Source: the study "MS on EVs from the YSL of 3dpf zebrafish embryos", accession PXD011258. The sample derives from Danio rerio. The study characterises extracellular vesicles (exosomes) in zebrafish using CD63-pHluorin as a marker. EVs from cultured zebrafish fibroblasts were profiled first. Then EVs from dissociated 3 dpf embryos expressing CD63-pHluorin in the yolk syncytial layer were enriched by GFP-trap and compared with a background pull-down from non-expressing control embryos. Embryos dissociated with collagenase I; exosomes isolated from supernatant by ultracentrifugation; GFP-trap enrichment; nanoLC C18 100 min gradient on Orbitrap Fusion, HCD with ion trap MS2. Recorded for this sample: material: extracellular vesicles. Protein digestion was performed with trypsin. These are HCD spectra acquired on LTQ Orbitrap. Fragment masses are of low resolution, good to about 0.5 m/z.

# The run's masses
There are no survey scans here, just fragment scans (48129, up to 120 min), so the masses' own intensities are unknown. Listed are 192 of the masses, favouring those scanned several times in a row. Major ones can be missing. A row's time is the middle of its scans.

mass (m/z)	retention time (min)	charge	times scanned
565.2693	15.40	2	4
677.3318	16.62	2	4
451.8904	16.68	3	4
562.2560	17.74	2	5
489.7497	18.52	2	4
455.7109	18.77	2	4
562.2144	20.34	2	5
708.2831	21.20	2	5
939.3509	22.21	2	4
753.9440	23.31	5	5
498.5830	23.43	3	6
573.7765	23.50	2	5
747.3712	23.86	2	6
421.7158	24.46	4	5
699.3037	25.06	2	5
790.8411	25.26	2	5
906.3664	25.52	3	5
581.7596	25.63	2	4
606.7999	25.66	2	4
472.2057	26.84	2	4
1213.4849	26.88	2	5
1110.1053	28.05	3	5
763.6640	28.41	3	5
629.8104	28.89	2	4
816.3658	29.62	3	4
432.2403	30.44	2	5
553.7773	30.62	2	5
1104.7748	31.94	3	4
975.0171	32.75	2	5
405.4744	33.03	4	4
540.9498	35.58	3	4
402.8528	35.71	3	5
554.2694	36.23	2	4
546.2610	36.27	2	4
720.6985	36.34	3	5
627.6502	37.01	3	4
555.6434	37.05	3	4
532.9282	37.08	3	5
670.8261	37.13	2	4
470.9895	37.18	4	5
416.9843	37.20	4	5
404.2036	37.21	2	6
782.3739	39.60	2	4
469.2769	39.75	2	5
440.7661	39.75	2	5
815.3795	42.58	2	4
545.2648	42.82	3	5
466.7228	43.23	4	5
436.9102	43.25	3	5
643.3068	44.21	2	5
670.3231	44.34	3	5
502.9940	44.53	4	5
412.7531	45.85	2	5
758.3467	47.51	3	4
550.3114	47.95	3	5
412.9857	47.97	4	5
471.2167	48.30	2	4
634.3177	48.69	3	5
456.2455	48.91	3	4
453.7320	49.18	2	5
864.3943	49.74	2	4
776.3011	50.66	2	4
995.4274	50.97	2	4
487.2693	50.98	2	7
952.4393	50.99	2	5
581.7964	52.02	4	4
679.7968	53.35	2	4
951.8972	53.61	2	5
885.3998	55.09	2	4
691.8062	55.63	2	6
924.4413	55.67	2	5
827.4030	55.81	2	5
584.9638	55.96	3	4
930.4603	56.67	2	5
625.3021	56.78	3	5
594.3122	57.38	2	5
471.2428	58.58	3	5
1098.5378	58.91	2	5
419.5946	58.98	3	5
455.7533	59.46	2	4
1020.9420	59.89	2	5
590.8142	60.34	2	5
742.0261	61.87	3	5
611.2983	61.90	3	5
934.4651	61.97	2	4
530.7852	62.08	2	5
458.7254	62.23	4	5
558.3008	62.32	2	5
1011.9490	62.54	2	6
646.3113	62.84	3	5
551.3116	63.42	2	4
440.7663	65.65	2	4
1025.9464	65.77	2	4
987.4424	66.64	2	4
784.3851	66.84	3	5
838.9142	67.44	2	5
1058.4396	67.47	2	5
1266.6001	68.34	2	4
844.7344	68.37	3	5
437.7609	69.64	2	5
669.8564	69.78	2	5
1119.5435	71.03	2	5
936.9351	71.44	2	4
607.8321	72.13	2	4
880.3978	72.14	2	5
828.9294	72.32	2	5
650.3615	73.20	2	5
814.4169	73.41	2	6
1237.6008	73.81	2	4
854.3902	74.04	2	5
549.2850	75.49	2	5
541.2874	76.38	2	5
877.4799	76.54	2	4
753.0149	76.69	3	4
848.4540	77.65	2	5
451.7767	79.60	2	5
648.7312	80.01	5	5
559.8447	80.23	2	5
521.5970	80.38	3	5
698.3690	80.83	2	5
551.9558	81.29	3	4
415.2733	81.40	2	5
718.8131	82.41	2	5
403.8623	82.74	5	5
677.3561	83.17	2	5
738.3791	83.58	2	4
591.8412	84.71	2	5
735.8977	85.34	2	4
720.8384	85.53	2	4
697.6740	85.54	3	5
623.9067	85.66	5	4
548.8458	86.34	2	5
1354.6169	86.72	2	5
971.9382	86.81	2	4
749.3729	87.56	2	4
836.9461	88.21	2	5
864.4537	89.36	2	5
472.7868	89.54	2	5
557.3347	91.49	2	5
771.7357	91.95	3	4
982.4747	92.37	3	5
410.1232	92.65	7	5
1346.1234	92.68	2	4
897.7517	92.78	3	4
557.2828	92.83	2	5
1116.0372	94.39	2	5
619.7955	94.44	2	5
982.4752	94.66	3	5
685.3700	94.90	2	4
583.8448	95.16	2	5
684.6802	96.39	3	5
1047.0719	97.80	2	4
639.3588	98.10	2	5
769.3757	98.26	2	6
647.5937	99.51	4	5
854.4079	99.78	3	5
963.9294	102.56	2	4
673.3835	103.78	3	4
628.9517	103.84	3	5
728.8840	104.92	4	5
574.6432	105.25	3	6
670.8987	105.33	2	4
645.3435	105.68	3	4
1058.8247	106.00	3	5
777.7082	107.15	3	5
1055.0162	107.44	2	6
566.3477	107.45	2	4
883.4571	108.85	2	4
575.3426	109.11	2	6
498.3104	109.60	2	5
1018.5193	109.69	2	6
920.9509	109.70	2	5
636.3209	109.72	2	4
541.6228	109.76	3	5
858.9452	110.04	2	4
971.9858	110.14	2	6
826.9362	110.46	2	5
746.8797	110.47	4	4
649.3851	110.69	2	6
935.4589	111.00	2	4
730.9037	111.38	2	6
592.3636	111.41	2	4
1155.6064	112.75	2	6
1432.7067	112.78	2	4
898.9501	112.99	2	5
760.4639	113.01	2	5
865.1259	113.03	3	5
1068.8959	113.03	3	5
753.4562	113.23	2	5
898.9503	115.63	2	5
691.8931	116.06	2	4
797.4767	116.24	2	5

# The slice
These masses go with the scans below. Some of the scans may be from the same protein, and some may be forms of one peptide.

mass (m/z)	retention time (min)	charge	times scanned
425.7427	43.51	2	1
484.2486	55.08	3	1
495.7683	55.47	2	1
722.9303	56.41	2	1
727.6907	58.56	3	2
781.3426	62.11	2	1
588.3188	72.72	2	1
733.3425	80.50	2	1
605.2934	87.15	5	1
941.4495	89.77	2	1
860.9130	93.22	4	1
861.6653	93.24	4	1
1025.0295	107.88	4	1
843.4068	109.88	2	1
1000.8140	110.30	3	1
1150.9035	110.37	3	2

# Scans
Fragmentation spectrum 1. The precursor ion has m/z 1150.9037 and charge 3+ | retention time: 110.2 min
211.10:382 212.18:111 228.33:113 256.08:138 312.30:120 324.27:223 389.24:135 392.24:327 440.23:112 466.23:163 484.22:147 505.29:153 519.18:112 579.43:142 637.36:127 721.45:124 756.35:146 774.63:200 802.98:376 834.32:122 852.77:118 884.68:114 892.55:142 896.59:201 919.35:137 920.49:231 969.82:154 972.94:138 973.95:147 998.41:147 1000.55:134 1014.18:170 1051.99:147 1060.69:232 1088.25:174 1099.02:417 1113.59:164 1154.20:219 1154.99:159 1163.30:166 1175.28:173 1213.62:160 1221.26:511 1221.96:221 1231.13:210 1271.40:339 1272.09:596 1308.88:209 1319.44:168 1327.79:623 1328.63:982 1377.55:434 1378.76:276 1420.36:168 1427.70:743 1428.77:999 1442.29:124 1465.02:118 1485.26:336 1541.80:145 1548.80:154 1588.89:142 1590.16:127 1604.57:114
Call: ATTPLITVLTDENGAYSVGPLHSDSQYDISASK - 0.90
Fragment ions: 392.24 = y4, 505.29 = y5, 998.41 = y9, 1113.59 = y10, 774.63 = y14++, 1604.57 = y15, 802.98 = y15++, 852.77 = y16++, 1163.30 = y22++, 1271.40 = y24++, 1327.79 = y25++, 1377.55 = y26++, 1427.70 = y27++, 484.22 = b5, 1154.20 = y22-H2O++, 256.08 = b3-H2O, 466.23 = b5-H2O, 579.43 = b6-H2O, 892.55 = b9-H2O

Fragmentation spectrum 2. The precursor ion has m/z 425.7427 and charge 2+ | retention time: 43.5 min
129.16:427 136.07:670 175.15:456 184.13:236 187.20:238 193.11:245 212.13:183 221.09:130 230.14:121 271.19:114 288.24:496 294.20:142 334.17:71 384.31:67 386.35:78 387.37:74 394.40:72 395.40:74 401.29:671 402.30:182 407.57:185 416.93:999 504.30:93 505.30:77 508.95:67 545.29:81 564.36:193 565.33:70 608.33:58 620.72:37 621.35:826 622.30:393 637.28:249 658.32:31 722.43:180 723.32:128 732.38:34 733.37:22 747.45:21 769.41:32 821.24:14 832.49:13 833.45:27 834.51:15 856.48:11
Call: QTGYLLR - 0.99
Fragment ions: 175.15 = y1, 288.24 = y2, 401.29 = y3, 564.36 = y4, 621.35 = y5, 722.43 = y6, 230.14 = b2, 271.19 = y2-NH3, 384.31 = y3-NH3, 212.13 = b2-H2O, 545.29 = b5-H2O, 658.32 = b6-H2O, 416.93 = prec-H2O++, 136.07 = imm(Y), 402.30 = y3 M+1, 565.33 = y4 M+1, 622.30 = y5 M+1

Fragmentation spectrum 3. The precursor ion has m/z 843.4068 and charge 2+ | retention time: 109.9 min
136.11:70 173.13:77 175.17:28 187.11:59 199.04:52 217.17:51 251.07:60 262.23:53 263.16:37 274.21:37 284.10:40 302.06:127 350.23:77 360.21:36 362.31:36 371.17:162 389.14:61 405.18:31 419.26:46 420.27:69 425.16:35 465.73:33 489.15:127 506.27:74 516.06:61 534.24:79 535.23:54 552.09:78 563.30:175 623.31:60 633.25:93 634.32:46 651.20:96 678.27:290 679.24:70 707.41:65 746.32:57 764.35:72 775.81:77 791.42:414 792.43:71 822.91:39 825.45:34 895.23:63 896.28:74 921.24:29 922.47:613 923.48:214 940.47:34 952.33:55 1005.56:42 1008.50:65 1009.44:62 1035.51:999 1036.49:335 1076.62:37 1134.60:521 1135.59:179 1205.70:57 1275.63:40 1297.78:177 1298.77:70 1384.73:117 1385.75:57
Call: DGESYVLMLDTSLSR - 0.99
Fragment ions: 175.17 = y1, 262.23 = y2, 563.30 = y5, 678.27 = y6, 791.42 = y7, 922.47 = y8, 1035.51 = y9, 1134.60 = y10, 1297.78 = y11, 1384.73 = y12, 173.13 = b2, 302.06 = b3, 389.14 = b4, 552.09 = b5, 651.20 = b6, 764.35 = b7, 895.23 = b8, 1008.50 = b9, 284.10 = b3-H2O, 371.17 = b4-H2O, 534.24 = b5-H2O, 633.25 = b6-H2O, 746.32 = b7-H2O, 274.21 = a3, 623.31 = a6, 136.11 = imm(Y), 634.32 = b6-H2O M+1, 679.24 = y6 M+1, 792.43 = y7 M+1, 923.48 = y8 M+1, 1036.49 = y9 M+1, 1135.59 = y10 M+1, 1298.77 = y11 M+1, 1385.75 = y12 M+1

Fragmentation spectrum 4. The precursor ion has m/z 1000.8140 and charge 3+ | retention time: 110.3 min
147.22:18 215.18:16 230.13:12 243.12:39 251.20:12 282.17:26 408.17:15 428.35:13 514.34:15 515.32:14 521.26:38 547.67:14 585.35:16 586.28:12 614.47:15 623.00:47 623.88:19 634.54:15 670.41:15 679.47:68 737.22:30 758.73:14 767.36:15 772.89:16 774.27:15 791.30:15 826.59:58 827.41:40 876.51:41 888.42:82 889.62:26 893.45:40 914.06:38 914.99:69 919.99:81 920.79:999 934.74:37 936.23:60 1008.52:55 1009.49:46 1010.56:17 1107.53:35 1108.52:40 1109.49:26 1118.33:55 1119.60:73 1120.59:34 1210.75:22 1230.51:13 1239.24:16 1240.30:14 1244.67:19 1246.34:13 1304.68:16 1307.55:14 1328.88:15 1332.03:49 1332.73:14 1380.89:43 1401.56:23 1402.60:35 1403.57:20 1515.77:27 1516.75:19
Call: IEPPSGWSFEPTTVDLHVDGVTDIC[Carbamidomethyl]TK - 0.99
Fragment ions: 521.26 = y4, 893.45 = y8, 1008.52 = y9, 1107.53 = y10, 623.00 = y11++, 679.47 = y12++, 936.23 = y17++, 1210.75 = y21++, 919.99 = y25+++, 243.12 = b2, 1108.52 = y20-H2O++

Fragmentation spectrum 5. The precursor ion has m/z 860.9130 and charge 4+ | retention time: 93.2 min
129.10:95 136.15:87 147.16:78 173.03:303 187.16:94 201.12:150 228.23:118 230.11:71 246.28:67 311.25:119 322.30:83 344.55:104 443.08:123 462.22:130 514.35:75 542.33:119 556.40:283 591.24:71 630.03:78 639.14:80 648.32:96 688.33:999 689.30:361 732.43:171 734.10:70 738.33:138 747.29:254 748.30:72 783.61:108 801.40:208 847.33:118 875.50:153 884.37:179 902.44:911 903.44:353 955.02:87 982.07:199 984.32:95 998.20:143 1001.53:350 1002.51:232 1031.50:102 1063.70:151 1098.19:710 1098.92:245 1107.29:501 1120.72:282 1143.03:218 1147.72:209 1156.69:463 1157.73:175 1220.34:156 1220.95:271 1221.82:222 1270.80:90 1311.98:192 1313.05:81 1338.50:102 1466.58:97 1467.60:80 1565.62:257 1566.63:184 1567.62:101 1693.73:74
Call: TVESDSHGAFC[Carbamidomethyl]FQVKPGDYSVQVTLPESEVK - 0.99
Fragment ions: 147.16 = y1, 246.28 = y2, 462.22 = y4, 591.24 = y5, 688.33 = y6, 801.40 = y7, 902.44 = y8, 1001.53 = y9, 201.12 = b2, 884.37 = b9, 1031.50 = b10, 1338.50 = b12, 1466.58 = b13, 734.10 = b13++, 1565.62 = b14, 783.61 = b14++, 1693.73 = b15, 982.07 = b18++, 1063.70 = b19++, 1107.29 = b20++, 1156.69 = b21++, 1220.95 = b22++, 129.10 = y1-H2O, 228.23 = y2-H2O, 514.35 = b5-H2O, 1098.19 = b20-H2O++, 1147.72 = b21-H2O++, 173.03 = a2, 738.33 = b7-H2O or b20+++, 847.33 = b15++ or b23+++, 1098.92 = b30+++ or b20-NH3++, 136.15 = imm(Y), 689.30 = y6 M+1, 903.44 = y8 M+1, 1002.51 = y9 M+1, 1467.60 = b13 M+1, 1566.63 = b14 M+1

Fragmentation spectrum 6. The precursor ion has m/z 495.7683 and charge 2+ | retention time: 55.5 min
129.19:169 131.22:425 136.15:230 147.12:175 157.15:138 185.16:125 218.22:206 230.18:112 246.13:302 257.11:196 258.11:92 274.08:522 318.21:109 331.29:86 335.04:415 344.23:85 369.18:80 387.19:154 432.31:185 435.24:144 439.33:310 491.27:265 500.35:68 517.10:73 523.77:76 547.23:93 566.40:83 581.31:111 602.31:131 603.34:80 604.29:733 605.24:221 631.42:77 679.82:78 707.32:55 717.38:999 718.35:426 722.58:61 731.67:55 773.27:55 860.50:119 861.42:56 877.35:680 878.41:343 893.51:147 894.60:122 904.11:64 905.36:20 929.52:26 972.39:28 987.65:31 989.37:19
Call: IC[Carbamidomethyl]LGDTLAK - 0.99
Fragment ions: 147.12 = y1, 218.22 = y2, 331.29 = y3, 432.31 = y4, 547.23 = y5, 604.29 = y6, 717.38 = y7, 877.35 = y8, 439.33 = y8++, 274.08 = b2, 387.19 = b3, 773.27 = b7, 257.11 = b2-NH3, 369.18 = b3-H2O, 246.13 = a2, 605.24 = y6 M+1, 718.35 = y7 M+1, 878.41 = y8 M+1

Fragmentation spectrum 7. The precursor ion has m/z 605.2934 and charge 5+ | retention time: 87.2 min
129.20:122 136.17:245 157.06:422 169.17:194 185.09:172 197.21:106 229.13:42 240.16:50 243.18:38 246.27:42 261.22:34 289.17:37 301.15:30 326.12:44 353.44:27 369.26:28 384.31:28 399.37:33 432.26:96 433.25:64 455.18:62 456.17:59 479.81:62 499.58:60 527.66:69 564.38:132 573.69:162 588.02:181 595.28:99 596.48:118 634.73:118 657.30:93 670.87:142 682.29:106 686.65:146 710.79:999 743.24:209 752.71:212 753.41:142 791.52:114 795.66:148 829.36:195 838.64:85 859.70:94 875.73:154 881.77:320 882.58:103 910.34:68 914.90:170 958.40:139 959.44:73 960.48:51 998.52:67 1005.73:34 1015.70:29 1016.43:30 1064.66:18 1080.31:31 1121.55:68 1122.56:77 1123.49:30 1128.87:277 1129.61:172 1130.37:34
Call: SPPVEEKPEELREPFHYEFSYWAR - 0.99
Fragment ions: 246.27 = y2, 432.26 = y3, 595.28 = y4, 682.29 = y5, 829.36 = y6, 958.40 = y7, 479.81 = y7++, 1121.55 = y8, 1015.70 = y15++, 1080.31 = y16++, 1128.87 = y17++, 795.66 = y18+++, 838.64 = y19+++, 881.77 = y20+++, 185.09 = b2, 384.31 = b7++, 1122.56 = b10, 229.13 = y2-NH3, 157.06 = a2 or y1-H2O, 634.73 = b16+++ or y14+++, 752.71 = y17+++ or b13-NH3++, 136.17 = imm(Y), 959.44 = y7 M+1, 1123.49 = b10 M+1

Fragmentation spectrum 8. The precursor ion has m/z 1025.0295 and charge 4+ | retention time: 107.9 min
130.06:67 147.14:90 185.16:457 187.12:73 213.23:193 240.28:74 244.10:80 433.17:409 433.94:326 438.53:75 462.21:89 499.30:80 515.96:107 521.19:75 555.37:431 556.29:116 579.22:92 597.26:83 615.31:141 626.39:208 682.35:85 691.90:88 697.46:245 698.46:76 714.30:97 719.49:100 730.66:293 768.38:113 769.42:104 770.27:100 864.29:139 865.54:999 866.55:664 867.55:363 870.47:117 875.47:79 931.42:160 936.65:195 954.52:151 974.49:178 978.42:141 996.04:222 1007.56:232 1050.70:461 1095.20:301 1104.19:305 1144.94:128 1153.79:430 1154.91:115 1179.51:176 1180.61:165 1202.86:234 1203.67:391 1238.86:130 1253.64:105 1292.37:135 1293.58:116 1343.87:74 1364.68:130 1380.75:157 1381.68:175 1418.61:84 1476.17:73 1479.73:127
Call: VLPGSYDITASHSSWTLEQSSTAVVVSNENAPAAAPLVVK selected as M+1 - 0.90
Fragment ions: 147.14 = y1, 555.37 = y5, 626.39 = y6, 697.46 = y7, 768.38 = y8, 865.54 = y9, 433.17 = y9++, 936.65 = y10, 1050.70 = y11, 1179.51 = y12, 1380.75 = y14, 1479.73 = y15, 875.47 = y18++, 213.23 = b2, 130.06 = y1-NH3, 714.30 = b7-H2O, 185.16 = a2, 556.29 = y5 M+1, 698.46 = y7 M+1, 866.55 = y9 M+1, 1180.61 = y12 M+1

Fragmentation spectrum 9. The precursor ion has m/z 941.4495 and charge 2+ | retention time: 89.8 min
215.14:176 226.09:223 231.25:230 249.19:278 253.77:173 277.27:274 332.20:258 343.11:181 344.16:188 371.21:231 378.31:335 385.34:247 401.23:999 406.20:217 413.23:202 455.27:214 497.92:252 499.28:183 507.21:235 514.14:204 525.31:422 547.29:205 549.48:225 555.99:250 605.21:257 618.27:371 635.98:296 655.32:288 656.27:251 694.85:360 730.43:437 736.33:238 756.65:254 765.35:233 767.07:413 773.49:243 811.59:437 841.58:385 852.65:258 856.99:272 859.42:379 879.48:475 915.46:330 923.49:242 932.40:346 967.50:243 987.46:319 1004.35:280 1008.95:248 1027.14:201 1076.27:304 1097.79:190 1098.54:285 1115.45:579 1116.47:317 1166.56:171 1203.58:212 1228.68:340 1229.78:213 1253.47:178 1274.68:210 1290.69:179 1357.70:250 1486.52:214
Call: FTFEEIQQETDIPER - 0.99
Fragment ions: 401.23 = y3, 730.43 = y6, 859.42 = y7, 987.46 = y8, 1115.45 = y9, 1228.68 = y10, 1357.70 = y11, 249.19 = b2, 525.31 = b4, 1253.47 = b10, 1098.54 = y9-NH3, 231.25 = b2-H2O, 507.21 = b4-H2O, 932.40 = prec-H2O++, 1116.47 = y9 M+1, 1229.78 = y10 M+1

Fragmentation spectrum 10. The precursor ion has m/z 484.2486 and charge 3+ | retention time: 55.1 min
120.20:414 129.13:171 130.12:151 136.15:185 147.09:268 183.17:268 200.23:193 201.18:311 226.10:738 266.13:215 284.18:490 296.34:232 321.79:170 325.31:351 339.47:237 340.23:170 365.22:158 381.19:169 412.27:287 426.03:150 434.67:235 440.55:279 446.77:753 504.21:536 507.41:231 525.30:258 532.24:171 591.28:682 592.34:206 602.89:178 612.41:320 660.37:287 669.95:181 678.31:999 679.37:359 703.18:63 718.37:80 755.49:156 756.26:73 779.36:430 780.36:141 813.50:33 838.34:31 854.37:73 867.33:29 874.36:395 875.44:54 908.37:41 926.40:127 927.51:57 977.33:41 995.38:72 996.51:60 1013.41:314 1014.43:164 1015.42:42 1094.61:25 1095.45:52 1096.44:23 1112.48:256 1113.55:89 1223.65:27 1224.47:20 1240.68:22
Call: LPQVSFTSSGYHK - 0.99
Fragment ions: 147.09 = y1, 284.18 = y2, 504.21 = y4, 591.28 = y5, 296.34 = y5++, 678.31 = y6, 339.47 = y6++, 779.36 = y7, 926.40 = y8, 1013.41 = y9, 507.41 = y9++, 1112.48 = y10, 1240.68 = y11, 446.77 = y12+++, 525.30 = b5, 129.13 = y1-H2O, 266.13 = y2-H2O, 381.19 = y7-H2O++, 908.37 = y8-H2O, 995.38 = y9-H2O, 1094.61 = y10-H2O, 1095.45 = y10-NH3, 1223.65 = y11-NH3, 755.49 = b7-H2O, 183.17 = a2, 660.37 = y12-H2O++ or y6-H2O, 120.20 = imm(F), 136.15 = imm(Y), 592.34 = y5 M+1, 679.37 = y6 M+1, 780.36 = y7 M+1, 927.51 = y8 M+1, 1014.43 = y9 M+1, 1096.44 = y10-NH3 M+1, 1113.55 = y10 M+1, 1224.47 = y11-NH3 M+1

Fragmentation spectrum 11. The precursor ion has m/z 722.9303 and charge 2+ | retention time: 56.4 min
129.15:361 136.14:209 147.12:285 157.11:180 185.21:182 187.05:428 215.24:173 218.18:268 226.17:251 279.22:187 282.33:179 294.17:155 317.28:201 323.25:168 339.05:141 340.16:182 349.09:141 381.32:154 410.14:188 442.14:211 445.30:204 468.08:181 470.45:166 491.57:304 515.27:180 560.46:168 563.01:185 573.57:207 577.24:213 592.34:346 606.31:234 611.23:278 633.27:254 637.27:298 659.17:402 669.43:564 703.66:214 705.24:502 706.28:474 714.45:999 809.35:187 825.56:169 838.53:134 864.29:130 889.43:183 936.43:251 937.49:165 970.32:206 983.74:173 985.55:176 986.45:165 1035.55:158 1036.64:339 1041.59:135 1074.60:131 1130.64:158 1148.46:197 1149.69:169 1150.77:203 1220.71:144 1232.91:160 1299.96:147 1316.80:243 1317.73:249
Call: KPAIVLNTYQVAK - 0.99
Fragment ions: 147.12 = y1, 218.18 = y2, 317.28 = y3, 445.30 = y4, 936.43 = y8, 1035.55 = y9, 1316.80 = y12, 659.17 = y12++, 226.17 = b2, 410.14 = b4, 129.15 = y1-H2O, 1130.64 = y10-H2O, 279.22 = b3-H2O, 136.14 = imm(Y), 937.49 = y8 M+1, 1317.73 = y12 M+1

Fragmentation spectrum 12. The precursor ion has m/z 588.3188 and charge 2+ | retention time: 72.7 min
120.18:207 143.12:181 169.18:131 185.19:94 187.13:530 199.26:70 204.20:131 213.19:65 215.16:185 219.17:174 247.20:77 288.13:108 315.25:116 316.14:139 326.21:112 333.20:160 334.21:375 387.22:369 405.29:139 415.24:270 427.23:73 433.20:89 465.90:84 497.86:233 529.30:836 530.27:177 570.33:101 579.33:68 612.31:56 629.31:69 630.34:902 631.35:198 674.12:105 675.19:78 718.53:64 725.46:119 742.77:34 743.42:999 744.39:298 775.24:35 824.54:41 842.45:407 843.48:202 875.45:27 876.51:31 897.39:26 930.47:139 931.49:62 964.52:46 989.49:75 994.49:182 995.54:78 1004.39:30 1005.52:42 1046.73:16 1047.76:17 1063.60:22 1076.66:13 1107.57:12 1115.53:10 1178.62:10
Call: EGFVLTPVEGK - 0.99
Fragment ions: 204.20 = y2, 333.20 = y3, 529.30 = y5, 630.34 = y6, 743.42 = y7, 842.45 = y8, 989.49 = y9, 187.13 = b2, 334.21 = b3, 433.20 = b4, 843.48 = b8, 315.25 = y3-H2O, 612.31 = y6-H2O, 725.46 = y7-H2O, 824.54 = y8-H2O, 169.18 = b2-H2O, 629.31 = b6-H2O, 405.29 = a4, 316.14 = b3-H2O or y3-NH3, 415.24 = b4-H2O or y4-NH3, 579.33 = prec-H2O++, 120.18 = imm(F), 530.27 = y5 M+1, 631.35 = y6 M+1

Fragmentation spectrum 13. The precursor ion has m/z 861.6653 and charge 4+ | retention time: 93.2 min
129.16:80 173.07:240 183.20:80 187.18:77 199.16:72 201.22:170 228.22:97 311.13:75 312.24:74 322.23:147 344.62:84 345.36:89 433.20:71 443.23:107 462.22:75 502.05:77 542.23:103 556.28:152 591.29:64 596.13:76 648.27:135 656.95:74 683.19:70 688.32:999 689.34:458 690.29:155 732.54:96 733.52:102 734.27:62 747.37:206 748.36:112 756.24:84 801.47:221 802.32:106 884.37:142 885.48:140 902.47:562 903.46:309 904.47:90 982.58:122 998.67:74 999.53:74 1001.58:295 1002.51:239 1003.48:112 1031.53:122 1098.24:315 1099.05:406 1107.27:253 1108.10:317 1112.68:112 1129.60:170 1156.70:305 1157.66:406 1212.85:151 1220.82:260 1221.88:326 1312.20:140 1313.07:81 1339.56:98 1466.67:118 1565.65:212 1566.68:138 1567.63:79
Call: TVESDSHGAFC[Carbamidomethyl]FQVKPGDYSVQVTLPESEVK selected as M+3 - 0.98
Fragment ions: 462.22 = y4, 591.29 = y5, 688.32 = y6, 344.62 = y6++, 801.47 = y7, 902.47 = y8, 1001.58 = y9, 1129.60 = y10, 201.22 = b2, 756.24 = b7, 884.37 = b9, 1031.53 = b10, 596.13 = b11++, 1466.67 = b13, 734.27 = b13++, 1565.65 = b14, 1107.27 = b20++, 1156.70 = b21++, 1220.82 = b22++, 1099.05 = b30+++, 129.16 = y1-H2O, 228.22 = y2-H2O, 183.20 = b2-H2O, 173.07 = a2, 689.34 = y6 M+1, 802.32 = y7 M+1, 903.46 = y8 M+1, 1002.51 = y9 M+1, 1566.68 = b14 M+1

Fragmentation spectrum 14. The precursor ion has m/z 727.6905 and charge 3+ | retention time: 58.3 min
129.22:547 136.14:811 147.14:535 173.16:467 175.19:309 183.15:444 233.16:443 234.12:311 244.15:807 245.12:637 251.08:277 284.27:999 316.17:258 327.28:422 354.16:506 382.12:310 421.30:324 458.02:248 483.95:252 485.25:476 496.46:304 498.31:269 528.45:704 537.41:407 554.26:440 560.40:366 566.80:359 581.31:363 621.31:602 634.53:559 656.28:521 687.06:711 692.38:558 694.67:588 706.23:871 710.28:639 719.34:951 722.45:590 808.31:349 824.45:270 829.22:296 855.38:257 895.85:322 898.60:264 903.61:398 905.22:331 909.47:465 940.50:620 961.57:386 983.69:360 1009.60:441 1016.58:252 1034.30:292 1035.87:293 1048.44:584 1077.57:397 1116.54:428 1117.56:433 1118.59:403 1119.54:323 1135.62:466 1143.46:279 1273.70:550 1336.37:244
Call: unassigned

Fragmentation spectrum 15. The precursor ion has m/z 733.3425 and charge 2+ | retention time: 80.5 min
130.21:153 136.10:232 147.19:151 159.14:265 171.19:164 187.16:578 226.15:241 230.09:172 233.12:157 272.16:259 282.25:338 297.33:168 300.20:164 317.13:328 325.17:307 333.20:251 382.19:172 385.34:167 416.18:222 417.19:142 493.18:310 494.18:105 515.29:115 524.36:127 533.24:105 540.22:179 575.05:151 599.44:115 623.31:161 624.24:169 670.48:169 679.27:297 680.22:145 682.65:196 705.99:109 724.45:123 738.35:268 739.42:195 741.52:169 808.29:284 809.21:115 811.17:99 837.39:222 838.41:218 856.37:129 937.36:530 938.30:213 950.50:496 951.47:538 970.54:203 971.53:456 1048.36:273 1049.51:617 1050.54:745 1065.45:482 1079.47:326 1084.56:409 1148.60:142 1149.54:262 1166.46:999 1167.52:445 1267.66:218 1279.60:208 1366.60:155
Call: VSITQEEWC[Carbamidomethyl]WK - 0.99
Fragment ions: 147.19 = y1, 333.20 = y2, 493.18 = y3, 679.27 = y4, 808.29 = y5, 937.36 = y6, 1065.45 = y7, 533.24 = y7++, 1166.46 = y8, 1279.60 = y9, 1366.60 = y10, 187.16 = b2, 300.20 = b3, 1048.36 = y7-NH3, 524.36 = y7-H2O++, 282.25 = b3-H2O, 272.16 = a3, 724.45 = prec-H2O++, 494.18 = y3 M+1, 680.22 = y4 M+1, 809.21 = y5 M+1, 938.30 = y6 M+1, 1167.52 = y8 M+1

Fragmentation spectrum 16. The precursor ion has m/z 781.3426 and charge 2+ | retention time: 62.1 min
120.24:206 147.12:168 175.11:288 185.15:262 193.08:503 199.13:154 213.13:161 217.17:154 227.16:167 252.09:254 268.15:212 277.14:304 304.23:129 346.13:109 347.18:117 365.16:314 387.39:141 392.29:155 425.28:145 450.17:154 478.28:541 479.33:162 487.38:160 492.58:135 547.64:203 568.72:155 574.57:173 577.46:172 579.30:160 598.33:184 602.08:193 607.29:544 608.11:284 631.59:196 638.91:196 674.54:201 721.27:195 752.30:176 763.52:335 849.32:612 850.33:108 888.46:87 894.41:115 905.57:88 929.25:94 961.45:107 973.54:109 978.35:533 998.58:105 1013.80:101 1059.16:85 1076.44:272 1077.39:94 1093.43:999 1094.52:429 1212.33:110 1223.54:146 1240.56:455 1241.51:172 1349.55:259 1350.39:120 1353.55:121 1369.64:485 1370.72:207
Call: no reliable match

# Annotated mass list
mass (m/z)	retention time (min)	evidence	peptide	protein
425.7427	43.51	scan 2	QTGYLLR	nomo
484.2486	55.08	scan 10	LPQVSFTSSGYHK	nomo
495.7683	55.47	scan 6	IC[Carbamidomethyl]LGDTLAK	cyp2aa9
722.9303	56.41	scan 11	KPAIVLNTYQVAK	cyp2aa9
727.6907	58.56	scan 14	unassigned	-
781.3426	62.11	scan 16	unassigned	-
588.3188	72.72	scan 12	EGFVLTPVEGK	nomo
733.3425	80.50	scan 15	VSITQEEWC[Carbamidomethyl]WK	nomo
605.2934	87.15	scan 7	SPPVEEKPEELREPFHYEFSYWAR	nomo
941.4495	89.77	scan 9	FTFEEIQQETDIPER	cul3a
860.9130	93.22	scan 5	TVESDSHGAFC[Carbamidomethyl]FQVKPGDYSVQVTLPESEVK	nomo
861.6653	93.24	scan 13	TVESDSHGAFC[Carbamidomethyl]FQVKPGDYSVQVTLPESEVK selected as M+3	nomo
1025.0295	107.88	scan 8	VLPGSYDITASHSSWTLEQSSTAVVVSNENAPAAAPLVVK selected as M+1	nomo
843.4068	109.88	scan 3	DGESYVLMLDTSLSR	nomo
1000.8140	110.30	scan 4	IEPPSGWSFEPTTVDLHVDGVTDIC[Carbamidomethyl]TK	nomo
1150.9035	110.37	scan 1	ATTPLITVLTDENGAYSVGPLHSDSQYDISASK	nomo

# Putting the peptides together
- Scans 1, 2, 3, 4, 5, 7, 8, 10, 12, 13 and 15: 10 peptides of BOS complex subunit NOMO1 (nomo, X1WEJ6). These scans cover residues 83-109, 167-206, 436-466, 549-559, 579-585, 721-744, 809-852, 1092-1106 and 1113-1125 of its 1208 residues.
- Scans 6 and 11: 2 peptides of Cytochrome P450 2AA9 (cyp2aa9, A0PGL8). These scans cover residues 80-92 and 440-448 of its 499 residues.